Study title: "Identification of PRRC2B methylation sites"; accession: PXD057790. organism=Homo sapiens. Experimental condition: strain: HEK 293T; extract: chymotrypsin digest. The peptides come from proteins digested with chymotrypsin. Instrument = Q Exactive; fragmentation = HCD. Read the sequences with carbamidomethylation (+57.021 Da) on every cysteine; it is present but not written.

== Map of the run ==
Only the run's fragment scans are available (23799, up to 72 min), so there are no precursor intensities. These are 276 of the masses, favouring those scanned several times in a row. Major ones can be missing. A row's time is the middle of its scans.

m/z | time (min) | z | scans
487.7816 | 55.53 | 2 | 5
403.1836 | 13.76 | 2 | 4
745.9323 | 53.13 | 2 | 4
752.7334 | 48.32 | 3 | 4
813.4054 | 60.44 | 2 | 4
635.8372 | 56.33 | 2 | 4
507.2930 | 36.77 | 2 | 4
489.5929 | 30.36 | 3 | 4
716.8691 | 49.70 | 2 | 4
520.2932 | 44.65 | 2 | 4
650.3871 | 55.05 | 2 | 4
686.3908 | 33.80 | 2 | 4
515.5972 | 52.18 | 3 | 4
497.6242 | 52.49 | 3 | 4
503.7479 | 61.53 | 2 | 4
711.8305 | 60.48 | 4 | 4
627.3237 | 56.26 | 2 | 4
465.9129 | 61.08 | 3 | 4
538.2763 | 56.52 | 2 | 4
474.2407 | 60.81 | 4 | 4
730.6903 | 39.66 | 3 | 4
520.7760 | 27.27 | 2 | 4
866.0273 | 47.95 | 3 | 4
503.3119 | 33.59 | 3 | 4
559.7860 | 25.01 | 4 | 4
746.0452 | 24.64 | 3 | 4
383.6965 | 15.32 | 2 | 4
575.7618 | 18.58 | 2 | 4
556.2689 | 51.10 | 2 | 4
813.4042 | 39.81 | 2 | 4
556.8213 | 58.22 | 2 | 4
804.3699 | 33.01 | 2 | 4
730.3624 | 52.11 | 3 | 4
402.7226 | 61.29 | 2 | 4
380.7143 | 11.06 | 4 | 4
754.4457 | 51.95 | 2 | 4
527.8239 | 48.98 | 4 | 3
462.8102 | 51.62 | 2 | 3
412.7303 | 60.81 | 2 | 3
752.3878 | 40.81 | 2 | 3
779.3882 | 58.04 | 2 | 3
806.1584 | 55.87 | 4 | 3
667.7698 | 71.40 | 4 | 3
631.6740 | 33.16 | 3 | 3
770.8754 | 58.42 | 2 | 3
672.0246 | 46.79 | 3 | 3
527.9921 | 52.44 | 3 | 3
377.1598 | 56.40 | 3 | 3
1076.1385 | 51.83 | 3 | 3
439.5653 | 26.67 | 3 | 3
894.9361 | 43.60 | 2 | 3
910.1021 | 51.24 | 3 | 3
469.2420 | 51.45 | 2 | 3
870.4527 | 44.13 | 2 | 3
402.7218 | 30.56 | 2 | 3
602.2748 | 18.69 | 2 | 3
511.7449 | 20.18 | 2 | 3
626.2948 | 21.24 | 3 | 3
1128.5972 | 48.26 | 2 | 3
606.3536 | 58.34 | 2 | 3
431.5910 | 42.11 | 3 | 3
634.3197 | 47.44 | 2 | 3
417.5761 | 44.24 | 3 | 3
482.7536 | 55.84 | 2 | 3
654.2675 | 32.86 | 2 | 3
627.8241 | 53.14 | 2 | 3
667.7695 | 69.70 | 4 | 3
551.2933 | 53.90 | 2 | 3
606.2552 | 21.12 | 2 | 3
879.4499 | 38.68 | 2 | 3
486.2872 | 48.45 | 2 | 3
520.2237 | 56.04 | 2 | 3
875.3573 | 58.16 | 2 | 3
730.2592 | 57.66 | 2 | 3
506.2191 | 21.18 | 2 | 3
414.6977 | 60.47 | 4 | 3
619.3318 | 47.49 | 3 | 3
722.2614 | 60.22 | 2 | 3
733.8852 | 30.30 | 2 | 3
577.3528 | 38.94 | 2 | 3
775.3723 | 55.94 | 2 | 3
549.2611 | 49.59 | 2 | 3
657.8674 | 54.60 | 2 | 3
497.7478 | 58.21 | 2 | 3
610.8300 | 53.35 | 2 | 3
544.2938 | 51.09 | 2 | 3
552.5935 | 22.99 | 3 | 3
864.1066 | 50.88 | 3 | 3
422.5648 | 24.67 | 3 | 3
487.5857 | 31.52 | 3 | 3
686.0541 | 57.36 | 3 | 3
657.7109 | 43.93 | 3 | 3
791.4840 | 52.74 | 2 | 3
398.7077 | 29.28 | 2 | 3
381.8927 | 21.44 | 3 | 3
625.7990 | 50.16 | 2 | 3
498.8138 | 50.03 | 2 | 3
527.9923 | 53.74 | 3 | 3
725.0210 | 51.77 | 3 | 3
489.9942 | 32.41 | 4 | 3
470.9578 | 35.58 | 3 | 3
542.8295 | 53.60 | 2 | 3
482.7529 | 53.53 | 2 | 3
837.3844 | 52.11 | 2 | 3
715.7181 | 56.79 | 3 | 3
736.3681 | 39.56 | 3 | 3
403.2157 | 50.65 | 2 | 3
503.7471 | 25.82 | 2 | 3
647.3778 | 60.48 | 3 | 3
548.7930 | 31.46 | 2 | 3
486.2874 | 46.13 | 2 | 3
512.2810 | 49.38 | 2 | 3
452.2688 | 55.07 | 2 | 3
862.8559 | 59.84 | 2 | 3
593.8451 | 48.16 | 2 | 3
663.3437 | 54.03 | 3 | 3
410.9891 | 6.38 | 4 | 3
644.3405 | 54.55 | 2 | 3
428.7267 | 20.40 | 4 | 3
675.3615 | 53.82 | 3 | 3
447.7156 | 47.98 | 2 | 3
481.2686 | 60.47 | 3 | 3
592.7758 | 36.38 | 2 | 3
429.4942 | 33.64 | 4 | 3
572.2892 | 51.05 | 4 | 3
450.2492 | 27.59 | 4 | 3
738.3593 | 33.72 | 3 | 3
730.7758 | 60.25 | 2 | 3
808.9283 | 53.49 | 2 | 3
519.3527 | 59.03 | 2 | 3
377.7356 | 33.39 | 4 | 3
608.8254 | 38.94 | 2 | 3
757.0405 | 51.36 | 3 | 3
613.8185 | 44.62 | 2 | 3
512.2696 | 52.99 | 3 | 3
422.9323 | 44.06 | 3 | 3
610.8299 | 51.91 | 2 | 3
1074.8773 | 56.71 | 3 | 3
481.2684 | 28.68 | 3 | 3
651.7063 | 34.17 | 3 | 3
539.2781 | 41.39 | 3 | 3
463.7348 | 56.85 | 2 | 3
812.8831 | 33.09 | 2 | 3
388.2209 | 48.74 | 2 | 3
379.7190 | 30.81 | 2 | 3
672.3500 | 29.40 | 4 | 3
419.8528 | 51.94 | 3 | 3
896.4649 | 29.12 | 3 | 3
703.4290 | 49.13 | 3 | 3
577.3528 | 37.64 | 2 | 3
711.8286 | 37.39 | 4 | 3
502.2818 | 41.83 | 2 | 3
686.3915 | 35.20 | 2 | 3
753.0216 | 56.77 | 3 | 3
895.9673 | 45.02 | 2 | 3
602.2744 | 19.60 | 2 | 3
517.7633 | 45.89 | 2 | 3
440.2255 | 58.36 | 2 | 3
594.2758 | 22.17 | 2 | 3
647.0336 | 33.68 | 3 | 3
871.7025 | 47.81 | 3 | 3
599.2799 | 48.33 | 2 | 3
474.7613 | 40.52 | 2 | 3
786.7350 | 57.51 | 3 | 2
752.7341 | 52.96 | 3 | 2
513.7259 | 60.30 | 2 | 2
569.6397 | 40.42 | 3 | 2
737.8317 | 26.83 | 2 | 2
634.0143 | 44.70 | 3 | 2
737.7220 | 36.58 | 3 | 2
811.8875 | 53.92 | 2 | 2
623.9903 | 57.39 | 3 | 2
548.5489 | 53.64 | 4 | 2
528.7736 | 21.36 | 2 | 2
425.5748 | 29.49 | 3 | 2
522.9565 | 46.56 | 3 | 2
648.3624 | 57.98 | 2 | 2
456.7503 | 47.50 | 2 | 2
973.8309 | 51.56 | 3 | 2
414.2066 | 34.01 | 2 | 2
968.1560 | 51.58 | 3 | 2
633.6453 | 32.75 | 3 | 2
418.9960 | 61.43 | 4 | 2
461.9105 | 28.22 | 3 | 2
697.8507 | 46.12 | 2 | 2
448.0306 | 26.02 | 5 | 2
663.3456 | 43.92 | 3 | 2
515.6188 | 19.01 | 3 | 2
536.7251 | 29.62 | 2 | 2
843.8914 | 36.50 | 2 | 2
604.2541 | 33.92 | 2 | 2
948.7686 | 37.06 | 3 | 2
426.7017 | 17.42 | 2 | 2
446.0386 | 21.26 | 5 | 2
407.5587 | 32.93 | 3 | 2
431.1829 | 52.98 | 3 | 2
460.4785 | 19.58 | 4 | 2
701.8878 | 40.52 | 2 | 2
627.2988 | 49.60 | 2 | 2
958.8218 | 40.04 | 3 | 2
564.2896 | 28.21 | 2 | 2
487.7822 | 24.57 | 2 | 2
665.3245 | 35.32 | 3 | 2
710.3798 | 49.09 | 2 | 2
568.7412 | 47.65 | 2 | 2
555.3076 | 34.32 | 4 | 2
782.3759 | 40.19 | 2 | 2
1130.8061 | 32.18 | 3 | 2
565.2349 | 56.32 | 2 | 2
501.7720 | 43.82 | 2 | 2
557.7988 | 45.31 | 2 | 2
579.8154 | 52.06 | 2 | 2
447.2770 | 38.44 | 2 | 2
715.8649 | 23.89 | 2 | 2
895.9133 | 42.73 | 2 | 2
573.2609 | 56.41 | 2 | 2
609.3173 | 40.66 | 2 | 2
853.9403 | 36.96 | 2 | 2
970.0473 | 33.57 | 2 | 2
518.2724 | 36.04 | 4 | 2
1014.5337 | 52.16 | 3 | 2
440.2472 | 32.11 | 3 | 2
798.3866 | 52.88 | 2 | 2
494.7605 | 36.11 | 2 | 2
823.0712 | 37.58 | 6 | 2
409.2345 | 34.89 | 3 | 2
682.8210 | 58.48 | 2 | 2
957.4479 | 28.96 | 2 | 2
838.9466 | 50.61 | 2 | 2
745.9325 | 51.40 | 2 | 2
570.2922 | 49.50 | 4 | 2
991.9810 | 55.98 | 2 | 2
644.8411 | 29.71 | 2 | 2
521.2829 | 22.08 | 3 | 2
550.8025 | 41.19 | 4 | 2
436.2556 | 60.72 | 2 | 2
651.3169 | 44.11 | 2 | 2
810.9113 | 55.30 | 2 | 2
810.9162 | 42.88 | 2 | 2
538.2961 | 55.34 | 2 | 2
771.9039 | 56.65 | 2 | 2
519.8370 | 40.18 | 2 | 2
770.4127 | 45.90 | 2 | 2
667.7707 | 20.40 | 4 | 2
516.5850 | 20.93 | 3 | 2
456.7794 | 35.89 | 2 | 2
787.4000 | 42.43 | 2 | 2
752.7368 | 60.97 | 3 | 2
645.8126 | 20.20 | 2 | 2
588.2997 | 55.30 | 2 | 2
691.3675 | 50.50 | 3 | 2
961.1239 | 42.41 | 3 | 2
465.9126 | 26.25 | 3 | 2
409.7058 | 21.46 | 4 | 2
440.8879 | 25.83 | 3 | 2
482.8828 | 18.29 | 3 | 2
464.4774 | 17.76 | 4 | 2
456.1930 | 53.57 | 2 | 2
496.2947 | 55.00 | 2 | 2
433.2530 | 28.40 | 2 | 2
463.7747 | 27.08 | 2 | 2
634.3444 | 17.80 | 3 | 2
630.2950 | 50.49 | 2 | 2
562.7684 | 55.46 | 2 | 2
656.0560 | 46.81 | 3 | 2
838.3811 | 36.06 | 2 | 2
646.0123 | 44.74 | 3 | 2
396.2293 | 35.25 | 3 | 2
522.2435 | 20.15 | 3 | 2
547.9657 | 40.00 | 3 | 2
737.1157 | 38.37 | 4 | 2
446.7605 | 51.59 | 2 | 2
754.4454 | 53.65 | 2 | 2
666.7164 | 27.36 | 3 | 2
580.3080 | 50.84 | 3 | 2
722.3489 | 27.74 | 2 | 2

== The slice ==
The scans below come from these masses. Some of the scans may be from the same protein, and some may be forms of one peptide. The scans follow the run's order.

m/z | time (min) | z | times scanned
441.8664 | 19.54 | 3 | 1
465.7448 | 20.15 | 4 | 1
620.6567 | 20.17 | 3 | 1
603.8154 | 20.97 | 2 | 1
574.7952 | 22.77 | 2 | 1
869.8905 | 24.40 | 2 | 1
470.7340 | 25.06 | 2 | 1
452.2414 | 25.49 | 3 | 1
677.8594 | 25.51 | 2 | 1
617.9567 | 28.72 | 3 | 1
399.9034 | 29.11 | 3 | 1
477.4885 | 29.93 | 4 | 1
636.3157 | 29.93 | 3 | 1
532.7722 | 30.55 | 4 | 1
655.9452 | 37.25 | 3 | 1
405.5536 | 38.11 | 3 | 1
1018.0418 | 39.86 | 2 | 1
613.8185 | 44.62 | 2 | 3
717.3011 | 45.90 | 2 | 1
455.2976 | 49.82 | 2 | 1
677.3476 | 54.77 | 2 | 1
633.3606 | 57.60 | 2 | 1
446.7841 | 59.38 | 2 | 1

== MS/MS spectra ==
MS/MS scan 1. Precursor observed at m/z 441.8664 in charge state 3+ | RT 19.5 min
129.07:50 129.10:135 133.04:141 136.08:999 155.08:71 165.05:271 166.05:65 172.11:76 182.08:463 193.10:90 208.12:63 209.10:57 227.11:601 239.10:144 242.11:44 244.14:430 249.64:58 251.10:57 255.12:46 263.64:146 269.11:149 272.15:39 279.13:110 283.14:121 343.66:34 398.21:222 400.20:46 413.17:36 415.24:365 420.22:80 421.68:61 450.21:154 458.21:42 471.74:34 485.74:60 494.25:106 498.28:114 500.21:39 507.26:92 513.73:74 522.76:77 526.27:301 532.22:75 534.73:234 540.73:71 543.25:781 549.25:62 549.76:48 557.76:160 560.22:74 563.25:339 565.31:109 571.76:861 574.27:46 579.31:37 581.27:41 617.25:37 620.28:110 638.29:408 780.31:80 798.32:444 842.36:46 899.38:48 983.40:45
Leading candidate: SRPGQCGRADGY - almost certain, 99%
Identified fragments:
immonium Y 136.08
b11 2+ 571.76
b10 2+ 543.25
b2-NH3 227.11
y1 182.08
y7 798.32
b2 244.14
y6 638.29
b5 526.27
b10-NH3 2+ 534.73
b4 398.21
b8 2+ 450.21
b5 2+ 263.64
y2 239.10
immonium C(cam) 133.04
internal-PGQ 283.14
a5 498.28
y6-H2O 620.28
y7-H2O 780.31
y10-NH3 2+ 532.22
internal-PG 155.08
y10 2+ 540.73
b9 2+ 485.74
internal-GRAD 400.20
y9 983.40
y5 581.27
b6 2+ 343.66

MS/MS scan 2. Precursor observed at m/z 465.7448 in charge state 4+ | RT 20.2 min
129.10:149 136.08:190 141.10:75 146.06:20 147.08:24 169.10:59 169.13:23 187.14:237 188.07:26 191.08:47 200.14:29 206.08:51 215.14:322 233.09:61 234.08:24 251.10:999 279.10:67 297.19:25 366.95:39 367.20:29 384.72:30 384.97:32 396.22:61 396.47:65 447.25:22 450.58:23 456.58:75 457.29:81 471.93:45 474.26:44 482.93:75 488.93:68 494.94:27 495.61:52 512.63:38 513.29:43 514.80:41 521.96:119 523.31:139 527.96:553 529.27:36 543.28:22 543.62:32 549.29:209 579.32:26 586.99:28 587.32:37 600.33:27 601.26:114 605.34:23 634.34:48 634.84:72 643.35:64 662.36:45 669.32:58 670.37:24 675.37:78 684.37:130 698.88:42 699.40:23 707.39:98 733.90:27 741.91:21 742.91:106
Leading candidate: DYPAKQEDKGRAKGTPV - almost certain, 99%
Identified fragments:
a2 251.10
y15 3+ 527.96
y2 215.14
immonium Y 136.08
y14 2+ 742.91
y13 2+ 707.39
y9 2+ 457.29
internal-PA-CO 141.10
y12-H2O 2+ M+1 634.84
b2 279.10
y15 4+ M+1 396.47
y12 2+ 643.35
y15 4+ 396.22
internal-PA 169.10
internal-PAKQED 669.32
y14 3+ 495.61
y12-H2O 2+ 634.34
y13 3+ 471.93
y13-NH3 2+ 698.88
y10 2+ 514.80
y8-NH3 2+ 384.72
internal-AK 200.14
y14-H2O 2+ 733.90
y11 2+ 579.32
internal-PAK 297.19

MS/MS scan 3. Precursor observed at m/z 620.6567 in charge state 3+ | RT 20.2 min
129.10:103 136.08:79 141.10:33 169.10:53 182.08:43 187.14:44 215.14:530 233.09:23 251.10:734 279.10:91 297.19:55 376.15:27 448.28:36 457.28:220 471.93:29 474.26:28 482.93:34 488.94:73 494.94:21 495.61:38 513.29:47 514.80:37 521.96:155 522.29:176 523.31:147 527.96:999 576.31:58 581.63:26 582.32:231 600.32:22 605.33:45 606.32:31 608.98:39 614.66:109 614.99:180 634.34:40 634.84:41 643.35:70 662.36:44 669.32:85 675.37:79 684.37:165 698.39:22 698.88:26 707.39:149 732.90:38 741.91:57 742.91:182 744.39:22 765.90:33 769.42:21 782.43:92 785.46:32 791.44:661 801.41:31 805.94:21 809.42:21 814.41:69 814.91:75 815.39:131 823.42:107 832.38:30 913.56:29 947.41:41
Same neutral mass as scan 2, at another charge and at about the same time. Shared peaks include scan 2's y2, y9 2+, y10 2+, y12 2+, y13 2+, y14 2+, y14 3+ and y15 3+.
Leading candidate: DYPAKQEDKGRAKGTPV - almost certain, 99%
Identified fragments:
y15 3+ 527.96
a2 251.10
y15 2+ 791.44
y2 215.14
y16 3+ 582.32
y9 2+ 457.28
y14 2+ 742.91
parent-NH3 3+ 614.99
y13 2+ 707.39
parent-H2O 3+ 614.66
b15 2+ 823.42
y15-H2O 2+ 782.43
b2 279.10
internal-PAKQED 669.32
immonium Y 136.08
b15-NH3 2+ 814.91
y12 2+ 643.35
b15-H2O 2+ 814.41
internal-PAK 297.19
internal-PA 169.10
b8 947.41
y12-NH3 2+ 634.84
y12-H2O 2+ 634.34
y14 3+ 495.61
y10 2+ 514.80
y9-H2O 2+ 448.28
internal-PA-CO 141.10
y8 785.46
b7 832.38
y9 913.56
b3 376.15
y13-NH3 2+ 698.88
b13 2+ 744.39
y13-H2O 2+ 698.39

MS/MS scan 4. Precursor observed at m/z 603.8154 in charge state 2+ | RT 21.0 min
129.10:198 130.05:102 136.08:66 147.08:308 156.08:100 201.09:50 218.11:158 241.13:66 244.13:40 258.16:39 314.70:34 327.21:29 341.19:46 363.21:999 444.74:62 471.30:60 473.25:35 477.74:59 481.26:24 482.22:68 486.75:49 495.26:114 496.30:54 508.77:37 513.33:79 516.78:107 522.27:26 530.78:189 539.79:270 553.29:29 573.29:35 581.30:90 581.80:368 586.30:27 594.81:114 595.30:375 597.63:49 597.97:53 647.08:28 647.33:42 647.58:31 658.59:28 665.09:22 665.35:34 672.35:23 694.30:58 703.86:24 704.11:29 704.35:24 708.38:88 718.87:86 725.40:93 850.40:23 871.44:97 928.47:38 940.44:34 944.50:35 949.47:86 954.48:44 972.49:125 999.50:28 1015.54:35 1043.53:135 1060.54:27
Leading candidate: TRVRPDYTAQ - almost certain, 99%
Identified fragments:
b6 2+ 363.21
parent-NH3 2+ 595.30
y1 147.08
b9 2+ 530.78
y2 218.11
b9-NH3 1043.53
b8-NH3 972.49
parent-H2O 2+ 594.81
b8 2+ 495.26
y1-NH3 130.05
b7-NH3 871.44
b6 725.40
b6-NH3 708.38
y8 949.47
b4 513.33
y4 482.22
b2-NH3 241.13
immonium Y 136.08
b7 2+ 444.74
y6 694.30
b4-NH3 496.30
y2-NH3 201.09
b8-NH3 2+ 486.75
b2 258.16
y9 2+ 553.29
b9 1060.54
b9-NH3 2+ 522.27
y7 850.40

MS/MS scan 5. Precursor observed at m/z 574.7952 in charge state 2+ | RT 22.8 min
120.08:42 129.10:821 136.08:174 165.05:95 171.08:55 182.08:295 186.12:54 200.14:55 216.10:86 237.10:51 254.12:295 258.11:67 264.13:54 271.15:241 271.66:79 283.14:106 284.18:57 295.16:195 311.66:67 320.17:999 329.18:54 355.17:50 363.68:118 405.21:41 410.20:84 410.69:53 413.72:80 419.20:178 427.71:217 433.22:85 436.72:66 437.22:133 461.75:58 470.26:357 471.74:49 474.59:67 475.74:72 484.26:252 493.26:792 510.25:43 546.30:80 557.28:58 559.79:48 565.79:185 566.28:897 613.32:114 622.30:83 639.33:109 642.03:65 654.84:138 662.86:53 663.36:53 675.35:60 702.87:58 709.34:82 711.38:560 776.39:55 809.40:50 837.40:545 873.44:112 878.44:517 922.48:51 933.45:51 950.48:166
Leading candidate: NRPRDSQLY - highly likely, 90%
Identified fragments:
b5 2+ 320.17
parent-NH3 2+ 566.28
b7-NH3 837.40
y7 878.44
y1 182.08
b2-NH3 254.12
b8 2+ 484.26
b2 271.15
b7 2+ 427.71
y2 295.16
parent-H2O 2+ 565.79
b7-NH3 2+ 419.20
immonium Y 136.08
b8-NH3 950.48
b6 2+ 363.68
b5 639.33
internal-SQ 216.10
b5-NH3 622.30
b6-NH3 709.34
b8-NH3 2+ 475.74
b5-NH3 2+ 311.66
internal-SQL 329.18
b6-NH3 2+ 355.17
y4 510.25

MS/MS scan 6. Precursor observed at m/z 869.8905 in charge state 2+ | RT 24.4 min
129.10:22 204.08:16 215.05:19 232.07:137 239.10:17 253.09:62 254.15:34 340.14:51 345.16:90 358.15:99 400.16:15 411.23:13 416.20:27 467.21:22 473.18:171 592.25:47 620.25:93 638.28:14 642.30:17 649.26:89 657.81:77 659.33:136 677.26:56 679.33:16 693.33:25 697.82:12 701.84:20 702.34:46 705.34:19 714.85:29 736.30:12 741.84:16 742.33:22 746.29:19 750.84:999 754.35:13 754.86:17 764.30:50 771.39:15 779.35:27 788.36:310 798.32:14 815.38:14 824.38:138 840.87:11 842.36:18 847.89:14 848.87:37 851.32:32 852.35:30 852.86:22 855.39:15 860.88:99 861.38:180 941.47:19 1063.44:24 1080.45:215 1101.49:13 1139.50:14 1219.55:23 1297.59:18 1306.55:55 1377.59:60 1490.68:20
Relative to scan 1, the neutral mass is about 415.19 Da heavier. Recurring here: scan 1's y2, y6 and y7. Moved by the same mass, divided by the ion's charge: scan 1's b2 to 659.33 (b6 here), b5 to 941.47 (b9 here), b8 2+ to 657.81 (b12 2+ here), b9 2+ to 693.33 (b13 2+ here), b10 2+ to 750.84 (b14 2+ here).
Leading candidate: ACIASRPGQCGRADGY - almost certain, 99%
Identified fragments:
b14 2+ 750.84
y10 1080.45
parent-NH3 2+ 861.38
b2 232.07
b6 659.33
parent-H2O 2+ 860.88
b3 345.16
b12 2+ 657.81
y13-NH3 1377.59
y12-NH3 1306.55
b4 416.20
b15 2+ 779.35
b13 2+ 693.33
y10-NH3 1063.44
y11-NH3 1219.55
b14-NH3 2+ 742.33
y14-NH3 1490.68
b9 941.47
b12-NH3 1297.59
b6-NH3 642.30
y14 2+ M+1 754.86
y2 239.10
a2 204.08
b14-H2O 2+ 741.84
y7 798.32
y6 638.28
y14 2+ 754.35
b10 1101.49
y13 2+ 697.82

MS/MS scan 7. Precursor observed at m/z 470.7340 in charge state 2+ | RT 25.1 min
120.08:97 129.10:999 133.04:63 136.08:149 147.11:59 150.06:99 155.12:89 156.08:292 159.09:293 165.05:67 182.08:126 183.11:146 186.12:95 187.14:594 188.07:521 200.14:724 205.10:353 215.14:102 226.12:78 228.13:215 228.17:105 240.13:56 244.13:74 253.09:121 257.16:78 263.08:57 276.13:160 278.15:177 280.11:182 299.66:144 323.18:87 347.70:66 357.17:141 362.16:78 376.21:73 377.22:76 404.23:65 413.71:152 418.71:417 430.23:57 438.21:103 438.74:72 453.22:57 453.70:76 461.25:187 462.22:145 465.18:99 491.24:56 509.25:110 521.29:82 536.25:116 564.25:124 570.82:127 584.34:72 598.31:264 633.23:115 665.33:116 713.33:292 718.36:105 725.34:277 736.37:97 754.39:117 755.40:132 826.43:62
Leading candidate: NLDHGKAW - almost certain, 99%
Identified fragments:
a2 200.14
y1 205.10
immonium W 159.09
y6 713.33
y5 598.31
b2 228.13
y4 461.25
y2 276.13
y7 2+ 413.71
parent-NH3 2+ 462.22
y5 2+ 299.66
y6 2+ 357.17
b6 665.33
b7-H2O 718.36
internal-DHGK 438.21
b7 736.37
internal-HGK 323.18
internal-GKA 257.16
y3 404.23

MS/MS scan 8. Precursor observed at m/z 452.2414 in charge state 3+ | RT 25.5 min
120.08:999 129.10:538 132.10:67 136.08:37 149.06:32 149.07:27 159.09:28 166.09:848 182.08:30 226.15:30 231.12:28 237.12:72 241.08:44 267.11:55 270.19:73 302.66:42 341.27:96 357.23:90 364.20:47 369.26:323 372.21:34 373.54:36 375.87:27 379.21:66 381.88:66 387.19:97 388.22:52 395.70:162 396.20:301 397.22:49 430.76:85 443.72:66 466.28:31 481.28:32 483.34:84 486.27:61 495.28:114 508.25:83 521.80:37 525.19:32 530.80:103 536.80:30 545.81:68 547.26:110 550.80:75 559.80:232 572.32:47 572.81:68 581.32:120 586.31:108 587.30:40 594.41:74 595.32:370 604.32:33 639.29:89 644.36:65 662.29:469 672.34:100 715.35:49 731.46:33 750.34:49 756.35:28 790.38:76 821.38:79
Leading candidate: RLVPKHEEEAF - almost certain, 99%
Identified fragments:
immonium F 120.08
y1 166.09
b10 2+ 595.32
b3 369.26
b9 2+ 559.80
b8 2+ 495.28
b10-H2O 2+ 586.31
a3 341.27
b6-H2O 2+ 357.23
b7 2+ 430.76
b9-H2O 2+ 550.80
b5 594.41
b2 270.19
y2 237.12
b8-H2O 2+ 486.27
internal-HE 267.11
internal-PKHEEE 750.34
b6 731.46
internal-HEEE 525.19
internal-PK 226.15

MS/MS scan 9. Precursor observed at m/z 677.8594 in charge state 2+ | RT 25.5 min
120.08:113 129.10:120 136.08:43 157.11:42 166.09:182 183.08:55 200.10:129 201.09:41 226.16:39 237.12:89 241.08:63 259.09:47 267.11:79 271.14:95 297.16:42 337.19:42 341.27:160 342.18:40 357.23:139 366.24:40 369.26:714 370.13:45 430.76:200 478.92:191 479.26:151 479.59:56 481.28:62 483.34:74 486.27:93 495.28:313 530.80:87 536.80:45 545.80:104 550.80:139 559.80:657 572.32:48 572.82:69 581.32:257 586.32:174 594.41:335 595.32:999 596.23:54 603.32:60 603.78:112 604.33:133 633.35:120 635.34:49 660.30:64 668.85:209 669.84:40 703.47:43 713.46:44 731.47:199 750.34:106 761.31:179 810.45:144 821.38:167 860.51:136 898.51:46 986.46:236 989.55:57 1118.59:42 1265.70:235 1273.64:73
Same neutral mass as scan 8, in a different charge state and at about the same time. Recurring here: scan 8's b5, b6, b7 2+, b8 2+, b9 2+, b10 2+, y1 and y2.
Leading candidate: RLVPKHEEEAF - almost certain, 99%
Identified fragments:
b10 2+ 595.32
b3 369.26
b9 2+ 559.80
b5 594.41
b8 2+ 495.28
y8 986.46
parent-H2O 2+ 668.85
b7 2+ 430.76
b6 731.47
y1 166.09
y6 761.31
b10-H2O 2+ 586.32
a3 341.27
b6-H2O 2+ 357.23
b9-H2O 2+ 550.80
b7 860.51
immonium F 120.08
internal-PKHEEE 750.34
b8-H2O 2+ 486.27
y2 237.12
internal-HE 267.11
internal-EE-H2O 241.08
b8 989.55
internal-EA-H2O 183.08
internal-EE 259.09
b6-H2O 713.46
a6 703.47
b9 1118.59
internal-EA 201.09
b6 2+ 366.24
internal-PK 226.16

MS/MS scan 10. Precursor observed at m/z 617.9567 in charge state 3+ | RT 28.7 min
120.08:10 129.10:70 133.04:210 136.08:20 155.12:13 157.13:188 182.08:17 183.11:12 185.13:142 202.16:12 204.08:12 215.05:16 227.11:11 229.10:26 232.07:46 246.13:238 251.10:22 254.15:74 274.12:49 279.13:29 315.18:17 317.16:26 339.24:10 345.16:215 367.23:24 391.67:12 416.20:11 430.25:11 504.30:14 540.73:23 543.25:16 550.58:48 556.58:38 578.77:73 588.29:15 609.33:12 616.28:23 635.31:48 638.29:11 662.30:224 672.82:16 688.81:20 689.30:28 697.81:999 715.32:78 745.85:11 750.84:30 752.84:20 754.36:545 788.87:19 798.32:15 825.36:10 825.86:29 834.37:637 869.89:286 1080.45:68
Against scan 6, the neutral mass is about 113.08 Da heavier. Shared peaks include that scan's y6, y7, y10, y13 2+ and y14 2+. Moved by the same mass: that scan's b2 to 345.16 (b3 here).
Leading candidate: LACIASRPGQCGRADGY - almost certain, 99%
Identified fragments:
y13 2+ 697.81
y15 2+ 834.37
y14 2+ 754.36
y16 2+ 869.89
internal-CI-CO 246.13
y12 2+ 662.30
b3 345.16
immonium C(cam) 133.04
a2 157.13
b2 185.13
y10 1080.45
internal-CI 274.12
internal-AC 232.07
y15 3+ 556.58
y15-NH3 2+ 825.86
y13-NH3 2+ 689.30
a3 317.16
y10 2+ 540.73
y13-H2O 2+ 688.81
immonium Y 136.08
y1 182.08
internal-ASR 315.18
y7 798.32
internal-AC-CO 204.08
internal-ACIA 416.20
y6 638.29
y14-NH3 2+ 745.85
y15-H2O 2+ 825.36

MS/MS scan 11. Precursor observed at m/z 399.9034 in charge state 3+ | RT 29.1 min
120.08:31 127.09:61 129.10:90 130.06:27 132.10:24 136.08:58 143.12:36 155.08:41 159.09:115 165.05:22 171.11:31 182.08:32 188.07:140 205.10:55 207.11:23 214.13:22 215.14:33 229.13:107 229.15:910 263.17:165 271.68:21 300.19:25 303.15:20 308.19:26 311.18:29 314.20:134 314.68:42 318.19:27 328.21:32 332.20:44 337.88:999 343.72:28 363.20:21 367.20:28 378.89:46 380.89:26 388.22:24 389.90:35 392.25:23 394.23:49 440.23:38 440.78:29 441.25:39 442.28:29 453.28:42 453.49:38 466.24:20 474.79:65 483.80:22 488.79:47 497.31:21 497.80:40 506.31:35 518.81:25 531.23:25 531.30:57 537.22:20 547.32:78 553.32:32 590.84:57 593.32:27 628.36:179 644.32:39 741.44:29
Leading candidate: SGRRLPVRAW - highly likely, 90%
Identified fragments:
y5 628.36
immonium W 159.09
b4 2+ 229.13
y9-NH3 2+ 547.32
y4 531.30
y1 205.10
parent-NH3 3+ 394.23
b9-NH3 2+ 488.79
y5 2+ 314.68
b8-NH3 2+ 453.28
b4-NH3 440.23
b5-NH3 553.32
y6 741.44
y8-NH3 2+ 518.81
b9 2+ 497.31

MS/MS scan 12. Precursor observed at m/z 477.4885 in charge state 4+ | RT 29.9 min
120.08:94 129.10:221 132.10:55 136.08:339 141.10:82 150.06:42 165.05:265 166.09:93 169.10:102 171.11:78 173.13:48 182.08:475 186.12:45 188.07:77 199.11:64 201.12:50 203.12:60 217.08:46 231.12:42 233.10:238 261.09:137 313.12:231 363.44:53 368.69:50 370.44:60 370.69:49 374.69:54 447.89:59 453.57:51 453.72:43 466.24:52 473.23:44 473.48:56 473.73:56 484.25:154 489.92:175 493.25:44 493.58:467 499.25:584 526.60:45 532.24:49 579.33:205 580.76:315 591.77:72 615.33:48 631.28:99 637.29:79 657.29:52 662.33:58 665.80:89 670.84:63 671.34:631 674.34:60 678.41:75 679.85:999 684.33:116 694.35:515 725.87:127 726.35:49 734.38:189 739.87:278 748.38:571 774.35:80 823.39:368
Leading candidate: KGKTESEAREIEHVMY - highly likely, 90%
Identified fragments:
b12 2+ 679.85
b12-NH3 2+ 671.34
b13 3+ 499.25
b13 2+ 748.38
y1 182.08
immonium Y 136.08
b13-NH3 2+ 739.87
y2 313.12
b2-NH3 169.10
b12-H2O 2+ 670.84
internal-VM-CO 203.12
parent-NH3 4+ M+2 473.73
parent-NH3 4+ M+1 473.48
b12 3+ 453.57
b11 2+ 615.33
internal-ES 217.08
b2 186.12
parent-NH3 4+ 473.23
internal-VM 231.12

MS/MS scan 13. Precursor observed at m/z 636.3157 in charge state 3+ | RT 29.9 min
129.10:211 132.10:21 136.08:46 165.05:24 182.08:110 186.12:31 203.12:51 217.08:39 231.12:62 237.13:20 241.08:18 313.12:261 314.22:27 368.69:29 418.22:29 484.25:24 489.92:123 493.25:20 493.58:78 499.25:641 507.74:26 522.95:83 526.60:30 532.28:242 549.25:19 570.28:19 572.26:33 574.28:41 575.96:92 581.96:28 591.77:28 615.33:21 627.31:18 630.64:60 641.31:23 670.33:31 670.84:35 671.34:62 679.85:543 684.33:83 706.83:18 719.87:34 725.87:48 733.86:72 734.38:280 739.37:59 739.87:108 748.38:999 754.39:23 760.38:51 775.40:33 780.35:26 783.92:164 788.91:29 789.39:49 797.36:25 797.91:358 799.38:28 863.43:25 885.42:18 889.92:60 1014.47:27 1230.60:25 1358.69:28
The same neutral mass as scan 12, at another charge and at about the same time. Recurring here: scan 12's b2, b11 2+, b12 2+, b13 2+, y1 and y2.
Leading candidate: KGKTESEAREIEHVMY - almost certain, 99%
Identified fragments:
b13 2+ 748.38
b12 2+ 679.85
b14 2+ 797.91
y2 313.12
y1 182.08
b13-NH3 2+ 739.87
b12-NH3 2+ 671.34
internal-VM 231.12
y15 2+ 889.92
parent-NH3 3+ 630.64
b13-H2O 2+ 739.37
internal-VM-CO 203.12
b7 760.38
b14-NH3 2+ 789.39
immonium Y 136.08
y9 2+ 574.28
internal-ES 217.08
b12-H2O 2+ 670.84
b2 186.12
b14-H2O 2+ 788.91
b12 1358.69
b3 314.22
b15 2+ 863.43
y13 2+ 797.36
b11 2+ 615.33
internal-HV 237.13
y4 549.25

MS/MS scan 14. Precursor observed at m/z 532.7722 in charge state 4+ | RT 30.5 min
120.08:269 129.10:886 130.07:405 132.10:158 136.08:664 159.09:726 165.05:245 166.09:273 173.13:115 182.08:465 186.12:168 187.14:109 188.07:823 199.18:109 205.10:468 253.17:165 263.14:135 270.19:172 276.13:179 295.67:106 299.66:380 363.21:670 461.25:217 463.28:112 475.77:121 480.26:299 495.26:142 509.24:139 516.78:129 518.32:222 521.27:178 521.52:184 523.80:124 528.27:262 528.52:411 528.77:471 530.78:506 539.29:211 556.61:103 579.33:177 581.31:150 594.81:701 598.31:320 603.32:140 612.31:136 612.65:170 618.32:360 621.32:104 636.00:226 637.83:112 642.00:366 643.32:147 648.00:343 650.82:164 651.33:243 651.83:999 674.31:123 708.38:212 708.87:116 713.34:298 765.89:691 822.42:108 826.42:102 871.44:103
Relative to scan 4, this peptide measures about 921.44 Da heavier. Recurring here: scan 4's b6 2+, b8 2+ and b9 2+.
Leading candidate: TRVRPDYTAQNLDHGKAW - almost certain, 99%
Identified fragments:
b11 2+ 651.83
immonium W 159.09
b10 2+ 594.81
b13 2+ 765.89
b6 2+ 363.21
immonium Y 136.08
b9 2+ 530.78
parent-NH3 4+ M+1 528.77
y1 205.10
parent-NH3 4+ 528.52
y5 2+ 299.66
b17 3+ 642.00
b16 3+ 618.32
y5 598.31
y6 713.34
parent-H2O 4+ 528.27
y4 461.25
y2 276.13
internal-GK 186.12
b11-NH3 2+ 643.32
b8 2+ 495.26
b14 3+ 556.61
b7-NH3 871.44
y7 826.42

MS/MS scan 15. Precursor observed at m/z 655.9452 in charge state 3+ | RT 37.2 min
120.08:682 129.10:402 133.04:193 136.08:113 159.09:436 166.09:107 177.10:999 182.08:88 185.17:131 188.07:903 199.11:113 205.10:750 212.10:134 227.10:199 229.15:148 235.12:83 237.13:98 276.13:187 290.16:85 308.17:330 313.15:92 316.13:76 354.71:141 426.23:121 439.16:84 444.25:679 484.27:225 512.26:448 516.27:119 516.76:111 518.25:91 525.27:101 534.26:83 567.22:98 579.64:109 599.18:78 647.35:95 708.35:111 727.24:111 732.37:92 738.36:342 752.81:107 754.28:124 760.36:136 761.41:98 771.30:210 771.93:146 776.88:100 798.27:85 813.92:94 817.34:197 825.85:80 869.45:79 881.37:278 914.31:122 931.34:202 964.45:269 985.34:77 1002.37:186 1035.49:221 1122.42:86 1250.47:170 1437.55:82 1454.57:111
Leading candidate: GFAVHPEPEACGDHEQW - almost certain, 99%
Identified fragments:
a2 177.10
b2 205.10
immonium F 120.08
b5 512.26
immonium W 159.09
b7 738.36
internal-AVH 308.17
b16 2+ 881.37
b9 964.45
a5 484.27
b10 1035.49
y6 771.30
y7 931.34
internal-PE 227.10
b15 2+ 817.34
immonium C(cam) 133.04
b3 276.13
y8 1002.37
y6-NH3 754.28
y7-NH3 914.31
internal-PE-CO 199.11
y12 1454.57
b14 2+ 752.81
internal-VH 237.13
b10 2+ 518.25
internal-GDHE 439.16
internal-HP 235.12
y12-NH3 1437.55
y8-NH3 985.34
y2-NH3 316.13

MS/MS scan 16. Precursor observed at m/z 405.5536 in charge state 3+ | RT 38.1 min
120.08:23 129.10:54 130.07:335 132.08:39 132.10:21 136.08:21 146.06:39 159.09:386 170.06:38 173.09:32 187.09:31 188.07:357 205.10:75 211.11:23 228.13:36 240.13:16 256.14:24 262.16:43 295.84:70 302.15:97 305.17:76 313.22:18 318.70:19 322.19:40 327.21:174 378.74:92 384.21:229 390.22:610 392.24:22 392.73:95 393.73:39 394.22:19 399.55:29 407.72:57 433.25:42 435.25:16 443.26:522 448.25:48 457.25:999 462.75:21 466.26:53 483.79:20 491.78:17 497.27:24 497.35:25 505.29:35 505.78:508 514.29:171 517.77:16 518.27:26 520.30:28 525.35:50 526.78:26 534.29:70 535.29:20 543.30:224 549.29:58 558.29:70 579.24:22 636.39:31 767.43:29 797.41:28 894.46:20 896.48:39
Leading candidate: VQRIRMEPW - almost certain, 99%
Identified fragments:
b7 2+ 457.25
b8 2+ 505.78
immonium W 159.09
b5 2+ 327.21
y2 302.15
b6 2+ 392.73
y1 205.10
y8 2+ 558.29
y8-H2O 2+ 549.29
b7-H2O 2+ 448.25
b7-NH3 896.48
b2 228.13
b5-NH3 636.39
y1-H2O 187.09
b6-NH3 767.43
parent-H2O 3+ 399.55
b8-NH3 2+ 497.27
b2-NH3 211.11
b5-NH3 2+ 318.70

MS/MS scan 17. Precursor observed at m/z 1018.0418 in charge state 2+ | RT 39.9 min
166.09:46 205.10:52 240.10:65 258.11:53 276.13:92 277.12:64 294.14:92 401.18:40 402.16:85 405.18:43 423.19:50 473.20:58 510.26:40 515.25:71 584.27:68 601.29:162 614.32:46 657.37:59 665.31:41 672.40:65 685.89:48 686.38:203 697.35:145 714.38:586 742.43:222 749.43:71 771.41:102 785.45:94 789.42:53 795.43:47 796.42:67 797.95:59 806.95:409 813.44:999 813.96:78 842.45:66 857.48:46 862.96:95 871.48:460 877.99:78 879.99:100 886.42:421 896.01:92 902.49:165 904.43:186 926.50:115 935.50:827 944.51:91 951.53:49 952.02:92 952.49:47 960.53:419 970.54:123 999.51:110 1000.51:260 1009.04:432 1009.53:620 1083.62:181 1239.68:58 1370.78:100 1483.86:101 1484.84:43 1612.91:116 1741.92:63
Leading candidate: DERKKNAKISSLLEEQF - almost certain, 99%
Identified fragments:
b16 2+ 935.50
parent-NH3 2+ 1009.53
b15 2+ 871.48
parent-H2O 2+ 1009.04
y16 2+ 960.53
b14 2+ 806.95
b13 2+ 742.43
b9 1083.62
b8 970.54
b14 1612.91
b16-H2O 2+ 926.50
b6 771.41
b13 1483.86
b12 1370.78
b15-NH3 2+ 862.96
y2-H2O 276.13
y2 294.14
y15 2+ 896.01
y16-NH3 2+ 952.02
b7 842.45
internal-EQ-H2O 240.10
y2-NH3 277.12
b15 1741.92
b14-H2O 2+ 797.95
b5 657.37
b11-H2O 1239.68
internal-EQ 258.11
y3 423.19
y16-H2O 2+ 951.53
b12 2+ 685.89
y1 166.09
y3-H2O 405.18
y5 665.31
b3 401.18

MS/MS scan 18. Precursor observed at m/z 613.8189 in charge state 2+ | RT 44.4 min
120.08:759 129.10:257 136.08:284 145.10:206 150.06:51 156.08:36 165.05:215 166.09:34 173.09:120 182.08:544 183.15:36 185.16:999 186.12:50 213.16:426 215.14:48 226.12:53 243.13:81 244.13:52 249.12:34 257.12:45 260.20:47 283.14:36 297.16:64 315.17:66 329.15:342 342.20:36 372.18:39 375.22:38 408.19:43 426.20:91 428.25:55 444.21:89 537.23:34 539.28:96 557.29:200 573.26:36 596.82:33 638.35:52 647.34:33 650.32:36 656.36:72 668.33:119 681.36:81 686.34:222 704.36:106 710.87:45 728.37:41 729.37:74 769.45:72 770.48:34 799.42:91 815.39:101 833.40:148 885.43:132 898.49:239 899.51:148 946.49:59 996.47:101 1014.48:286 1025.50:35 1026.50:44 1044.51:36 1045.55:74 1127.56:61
Leading candidate: VLEGKELEFY - almost certain, 99%
Identified fragments:
a2 185.16
immonium F 120.08
y1 182.08
b2 213.16
y2 329.15
y8 1014.48
immonium Y 136.08
b8 898.49
y7 885.43
y8-H2O 996.47
internal-EGKE 444.21
internal-LE 243.13
b9 1045.55
b6 656.36
b7 769.45
internal-EGK 315.17
internal-EGK-H2O 297.16
y9 1127.56
internal-LEGK 428.25
b6-H2O 638.35
internal-GK 186.12
internal-LE-CO 215.14
internal-ELE 372.18
b3 342.20

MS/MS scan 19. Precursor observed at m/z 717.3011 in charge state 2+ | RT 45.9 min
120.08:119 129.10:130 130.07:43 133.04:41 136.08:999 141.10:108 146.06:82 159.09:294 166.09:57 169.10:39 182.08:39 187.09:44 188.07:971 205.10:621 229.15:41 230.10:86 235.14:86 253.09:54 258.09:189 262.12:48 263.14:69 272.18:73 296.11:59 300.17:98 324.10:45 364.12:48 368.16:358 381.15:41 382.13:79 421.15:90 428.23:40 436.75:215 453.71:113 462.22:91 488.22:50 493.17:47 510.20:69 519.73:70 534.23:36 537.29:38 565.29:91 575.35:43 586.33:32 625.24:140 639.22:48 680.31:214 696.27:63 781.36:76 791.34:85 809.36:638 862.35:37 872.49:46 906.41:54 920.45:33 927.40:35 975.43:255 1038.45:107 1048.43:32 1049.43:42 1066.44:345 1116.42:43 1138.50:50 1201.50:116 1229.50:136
Leading candidate: LWQHDEPCYW - almost certain, 99%
Identified fragments:
immonium Y 136.08
b6 809.36
y1 205.10
y2 368.16
b8 1066.44
immonium W 159.09
b5 680.31
internal-PC 258.09
y4 625.24
b9 1229.50
a9 1201.50
b7 2+ 453.71
a8 1038.45
b2 300.17
b4 565.29
internal-PCY 421.15
internal-PC-CO 230.10
b6-H2O 791.34
internal-HDE 382.13
a6 781.36
a2 272.18
internal-QHDE 510.20
internal-CY-CO 296.11
internal-HD 253.09
b7 906.41
internal-HDE-H2O 364.12
internal-CY 324.10
y1-H2O 187.09
y8-H2O 1116.42
b8-NH3 1049.43
internal-QHD 381.15
immonium C(cam) 133.04
b3 428.23
a4 537.29
b8-H2O 1048.43

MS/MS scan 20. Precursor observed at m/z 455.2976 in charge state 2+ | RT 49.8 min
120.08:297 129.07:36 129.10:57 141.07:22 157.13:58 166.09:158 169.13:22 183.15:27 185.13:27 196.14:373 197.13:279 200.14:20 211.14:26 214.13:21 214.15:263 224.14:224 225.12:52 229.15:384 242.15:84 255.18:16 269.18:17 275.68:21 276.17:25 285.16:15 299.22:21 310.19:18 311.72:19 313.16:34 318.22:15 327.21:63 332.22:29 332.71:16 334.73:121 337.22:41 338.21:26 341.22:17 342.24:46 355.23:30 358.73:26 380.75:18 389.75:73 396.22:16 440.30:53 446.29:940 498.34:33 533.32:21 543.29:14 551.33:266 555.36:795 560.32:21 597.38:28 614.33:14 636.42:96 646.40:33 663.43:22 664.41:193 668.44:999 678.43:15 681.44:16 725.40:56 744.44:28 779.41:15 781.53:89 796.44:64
Leading candidate: QLLGRLPL - almost certain, 99%
Identified fragments:
y6 668.44
parent-H2O 2+ 446.29
y5 555.36
y2 229.15
b5-NH3 551.33
a2 214.15
b2-H2O 224.14
b6-NH3 664.41
y6 2+ 334.73
y7 781.53
b2 242.15
b7 2+ 389.75
internal-LGR 327.21
internal-LLGR 440.30
b2-NH3 225.12
y3 342.24
b3-H2O 337.22
y4 498.34
b3 355.23
b6-H2O 2+ 332.22
y2-H2O 211.14
b3-NH3 338.21
b5-NH3 2+ 276.17
b6-H2O 663.43
internal-GR 214.13
b5-H2O 2+ 275.68
b7-H2O 2+ 380.75
b6-NH3 2+ 332.71
b6 681.44

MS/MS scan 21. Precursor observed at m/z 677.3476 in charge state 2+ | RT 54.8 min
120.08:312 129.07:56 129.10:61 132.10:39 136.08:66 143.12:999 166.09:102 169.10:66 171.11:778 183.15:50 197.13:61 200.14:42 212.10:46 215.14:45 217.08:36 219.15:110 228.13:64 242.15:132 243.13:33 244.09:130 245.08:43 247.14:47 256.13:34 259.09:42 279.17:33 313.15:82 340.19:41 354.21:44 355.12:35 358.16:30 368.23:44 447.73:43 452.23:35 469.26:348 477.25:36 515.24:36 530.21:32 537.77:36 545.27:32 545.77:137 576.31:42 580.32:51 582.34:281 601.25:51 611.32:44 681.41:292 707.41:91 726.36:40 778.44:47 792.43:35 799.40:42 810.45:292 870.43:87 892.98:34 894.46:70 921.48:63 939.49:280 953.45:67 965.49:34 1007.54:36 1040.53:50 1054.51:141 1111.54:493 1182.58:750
Leading candidate: AVAGDEEVIRFF picked at isotope +1 - almost certain, 99%
Identified fragments:
a2 143.12
b2 171.11
y10 1182.58
y9 1111.54
y3 469.26
immonium F 120.08
y5 681.41
y6 810.45
y4 582.34
y7 939.49
y8 1054.51
b3 242.15
internal-AGD 244.09
y1 166.09
y2 313.15
internal-VAG 228.13
y7-H2O 921.48
internal-AG 129.07
b10 1040.53
internal-DE 245.08
internal-EE 259.09
internal-DE-CO 217.08
y3-NH3 452.23
y6-H2O 792.43
internal-EEV 358.16

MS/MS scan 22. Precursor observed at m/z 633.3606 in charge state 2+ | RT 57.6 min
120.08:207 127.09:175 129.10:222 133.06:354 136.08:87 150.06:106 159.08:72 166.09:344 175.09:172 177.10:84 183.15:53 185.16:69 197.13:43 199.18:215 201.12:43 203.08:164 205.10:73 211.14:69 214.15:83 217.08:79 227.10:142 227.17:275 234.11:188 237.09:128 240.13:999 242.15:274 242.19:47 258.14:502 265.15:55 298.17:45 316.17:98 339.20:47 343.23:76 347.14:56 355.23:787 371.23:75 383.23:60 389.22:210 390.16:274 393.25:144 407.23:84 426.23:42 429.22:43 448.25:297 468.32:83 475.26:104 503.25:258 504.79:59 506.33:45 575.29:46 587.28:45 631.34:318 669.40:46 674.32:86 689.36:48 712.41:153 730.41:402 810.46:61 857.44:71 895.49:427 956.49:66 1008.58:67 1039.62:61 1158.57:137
Leading candidate: ASVLPEYLKVF - almost certain, 99%
Identified fragments:
b3-H2O 240.13
b3 258.14
y7 895.49
internal-PEYLKV 730.41
y1 166.09
internal-PEYLK 631.34
y7 2+ 448.25
internal-PEY 390.16
internal-LPEY 503.25
immonium F 120.08
y3 393.25
immonium Y 136.08
a4 343.23
b4 371.23
b2 159.08
y8 1008.58
y8 2+ 504.79
y2 265.15
y5 669.40
y4 506.33

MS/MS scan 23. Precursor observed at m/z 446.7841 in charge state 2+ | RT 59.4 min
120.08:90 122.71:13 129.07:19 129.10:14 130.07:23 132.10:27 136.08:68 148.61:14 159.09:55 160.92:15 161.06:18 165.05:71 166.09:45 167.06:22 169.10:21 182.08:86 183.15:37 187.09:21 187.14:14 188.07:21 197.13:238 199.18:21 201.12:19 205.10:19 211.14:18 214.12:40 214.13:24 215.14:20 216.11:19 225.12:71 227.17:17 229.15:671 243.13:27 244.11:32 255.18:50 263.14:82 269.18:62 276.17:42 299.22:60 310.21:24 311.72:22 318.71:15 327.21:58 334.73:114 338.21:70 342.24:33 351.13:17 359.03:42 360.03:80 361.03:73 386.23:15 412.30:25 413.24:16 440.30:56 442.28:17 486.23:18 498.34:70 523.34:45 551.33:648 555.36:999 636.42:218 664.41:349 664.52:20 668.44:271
Against scan 20, this peptide measures about 17.03 Da lighter. The peaks in common include that scan's y2, y3, y4, y5, y6 and y6 2+. Moved by the same mass: scan 20's b2 to 225.12, b3 to 338.21, b6 to 664.41.
Leading candidate: [-17.0265]-QLLGRLPL - almost certain, 99%
Identified fragments:
y5 555.36
y2 229.15
b5 551.33
b6 664.41
y6 668.44
a2 197.13
a6 636.42
y6 2+ 334.73
b2 225.12
b3 338.21
y4 498.34
internal-LGR 327.21
internal-LLGR 440.30
a5 523.34
b5 2+ 276.17
y3 342.24
y1 132.10
a3 310.21
internal-LL-CO 199.18
y2-H2O 211.14
internal-LL 227.17

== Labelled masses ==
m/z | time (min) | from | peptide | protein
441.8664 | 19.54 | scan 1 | SRPGQCGRADGY | RPS8
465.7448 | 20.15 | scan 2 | DYPAKQEDKGRAKGTPV | MRPS34
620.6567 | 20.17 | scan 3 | DYPAKQEDKGRAKGTPV | MRPS34
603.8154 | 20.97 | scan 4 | TRVRPDYTAQ | MRPS34
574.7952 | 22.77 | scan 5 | NRPRDSQLY | MRPS34
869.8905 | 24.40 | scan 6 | ACIASRPGQCGRADGY | RPS8
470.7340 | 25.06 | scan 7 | NLDHGKAW | MRPS34
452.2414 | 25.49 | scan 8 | RLVPKHEEEAF | MRPS34
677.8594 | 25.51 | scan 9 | RLVPKHEEEAF | MRPS34
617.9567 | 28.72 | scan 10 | LACIASRPGQCGRADGY | RPS8
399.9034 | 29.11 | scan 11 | SGRRLPVRAW | MRPS34
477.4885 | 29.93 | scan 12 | KGKTESEAREIEHVMY | MRPS34
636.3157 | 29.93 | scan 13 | KGKTESEAREIEHVMY | MRPS34
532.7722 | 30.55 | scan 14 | TRVRPDYTAQNLDHGKAW | MRPS34
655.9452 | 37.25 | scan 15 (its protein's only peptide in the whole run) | GFAVHPEPEACGDHEQW | PAK1IP1 (rests on one peptide)
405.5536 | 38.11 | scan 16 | VQRIRMEPW | MRPS34
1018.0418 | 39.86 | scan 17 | DERKKNAKISSLLEEQF | RPS8
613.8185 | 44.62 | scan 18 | VLEGKELEFY | RPS8
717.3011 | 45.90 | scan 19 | LWQHDEPCYW | MRPS34
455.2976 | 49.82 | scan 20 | QLLGRLPL | MRPS34
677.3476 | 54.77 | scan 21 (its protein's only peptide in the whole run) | AVAGDEEVIRFF picked at isotope +1 | PAK1IP1 (rests on one peptide)
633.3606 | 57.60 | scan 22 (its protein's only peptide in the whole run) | ASVLPEYLKVF | NCAPG2 (rests on one peptide)
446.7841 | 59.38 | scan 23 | [-17.0265]-QLLGRLPL | MRPS34

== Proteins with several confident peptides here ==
- Scans 1, 6, 10, 17 and 18: 5 peptides of Small ribosomal subunit protein eS8 (RPS8, P62241). These scans cover residues 150-166 and 172-198 of its 208 residues.
- Scans 2, 3, 4, 5, 7, 8, 9, 11, 12, 13, 14, 16, 19, 20 and 23: 11 peptides of Small ribosomal subunit protein mS34 (MRPS34, P82930). These scans cover residues 26-34, 46-55, 66-73, 86-95, 98-115, 121-136, 140-150 and 193-218 of its 218 residues.
- Scans 15 and 21: 2 peptides of p21-activated protein kinase-interacting protein 1 (PAK1IP1, Q9NWT1). These scans cover residues 14-30 and 219-230 of its 392 residues.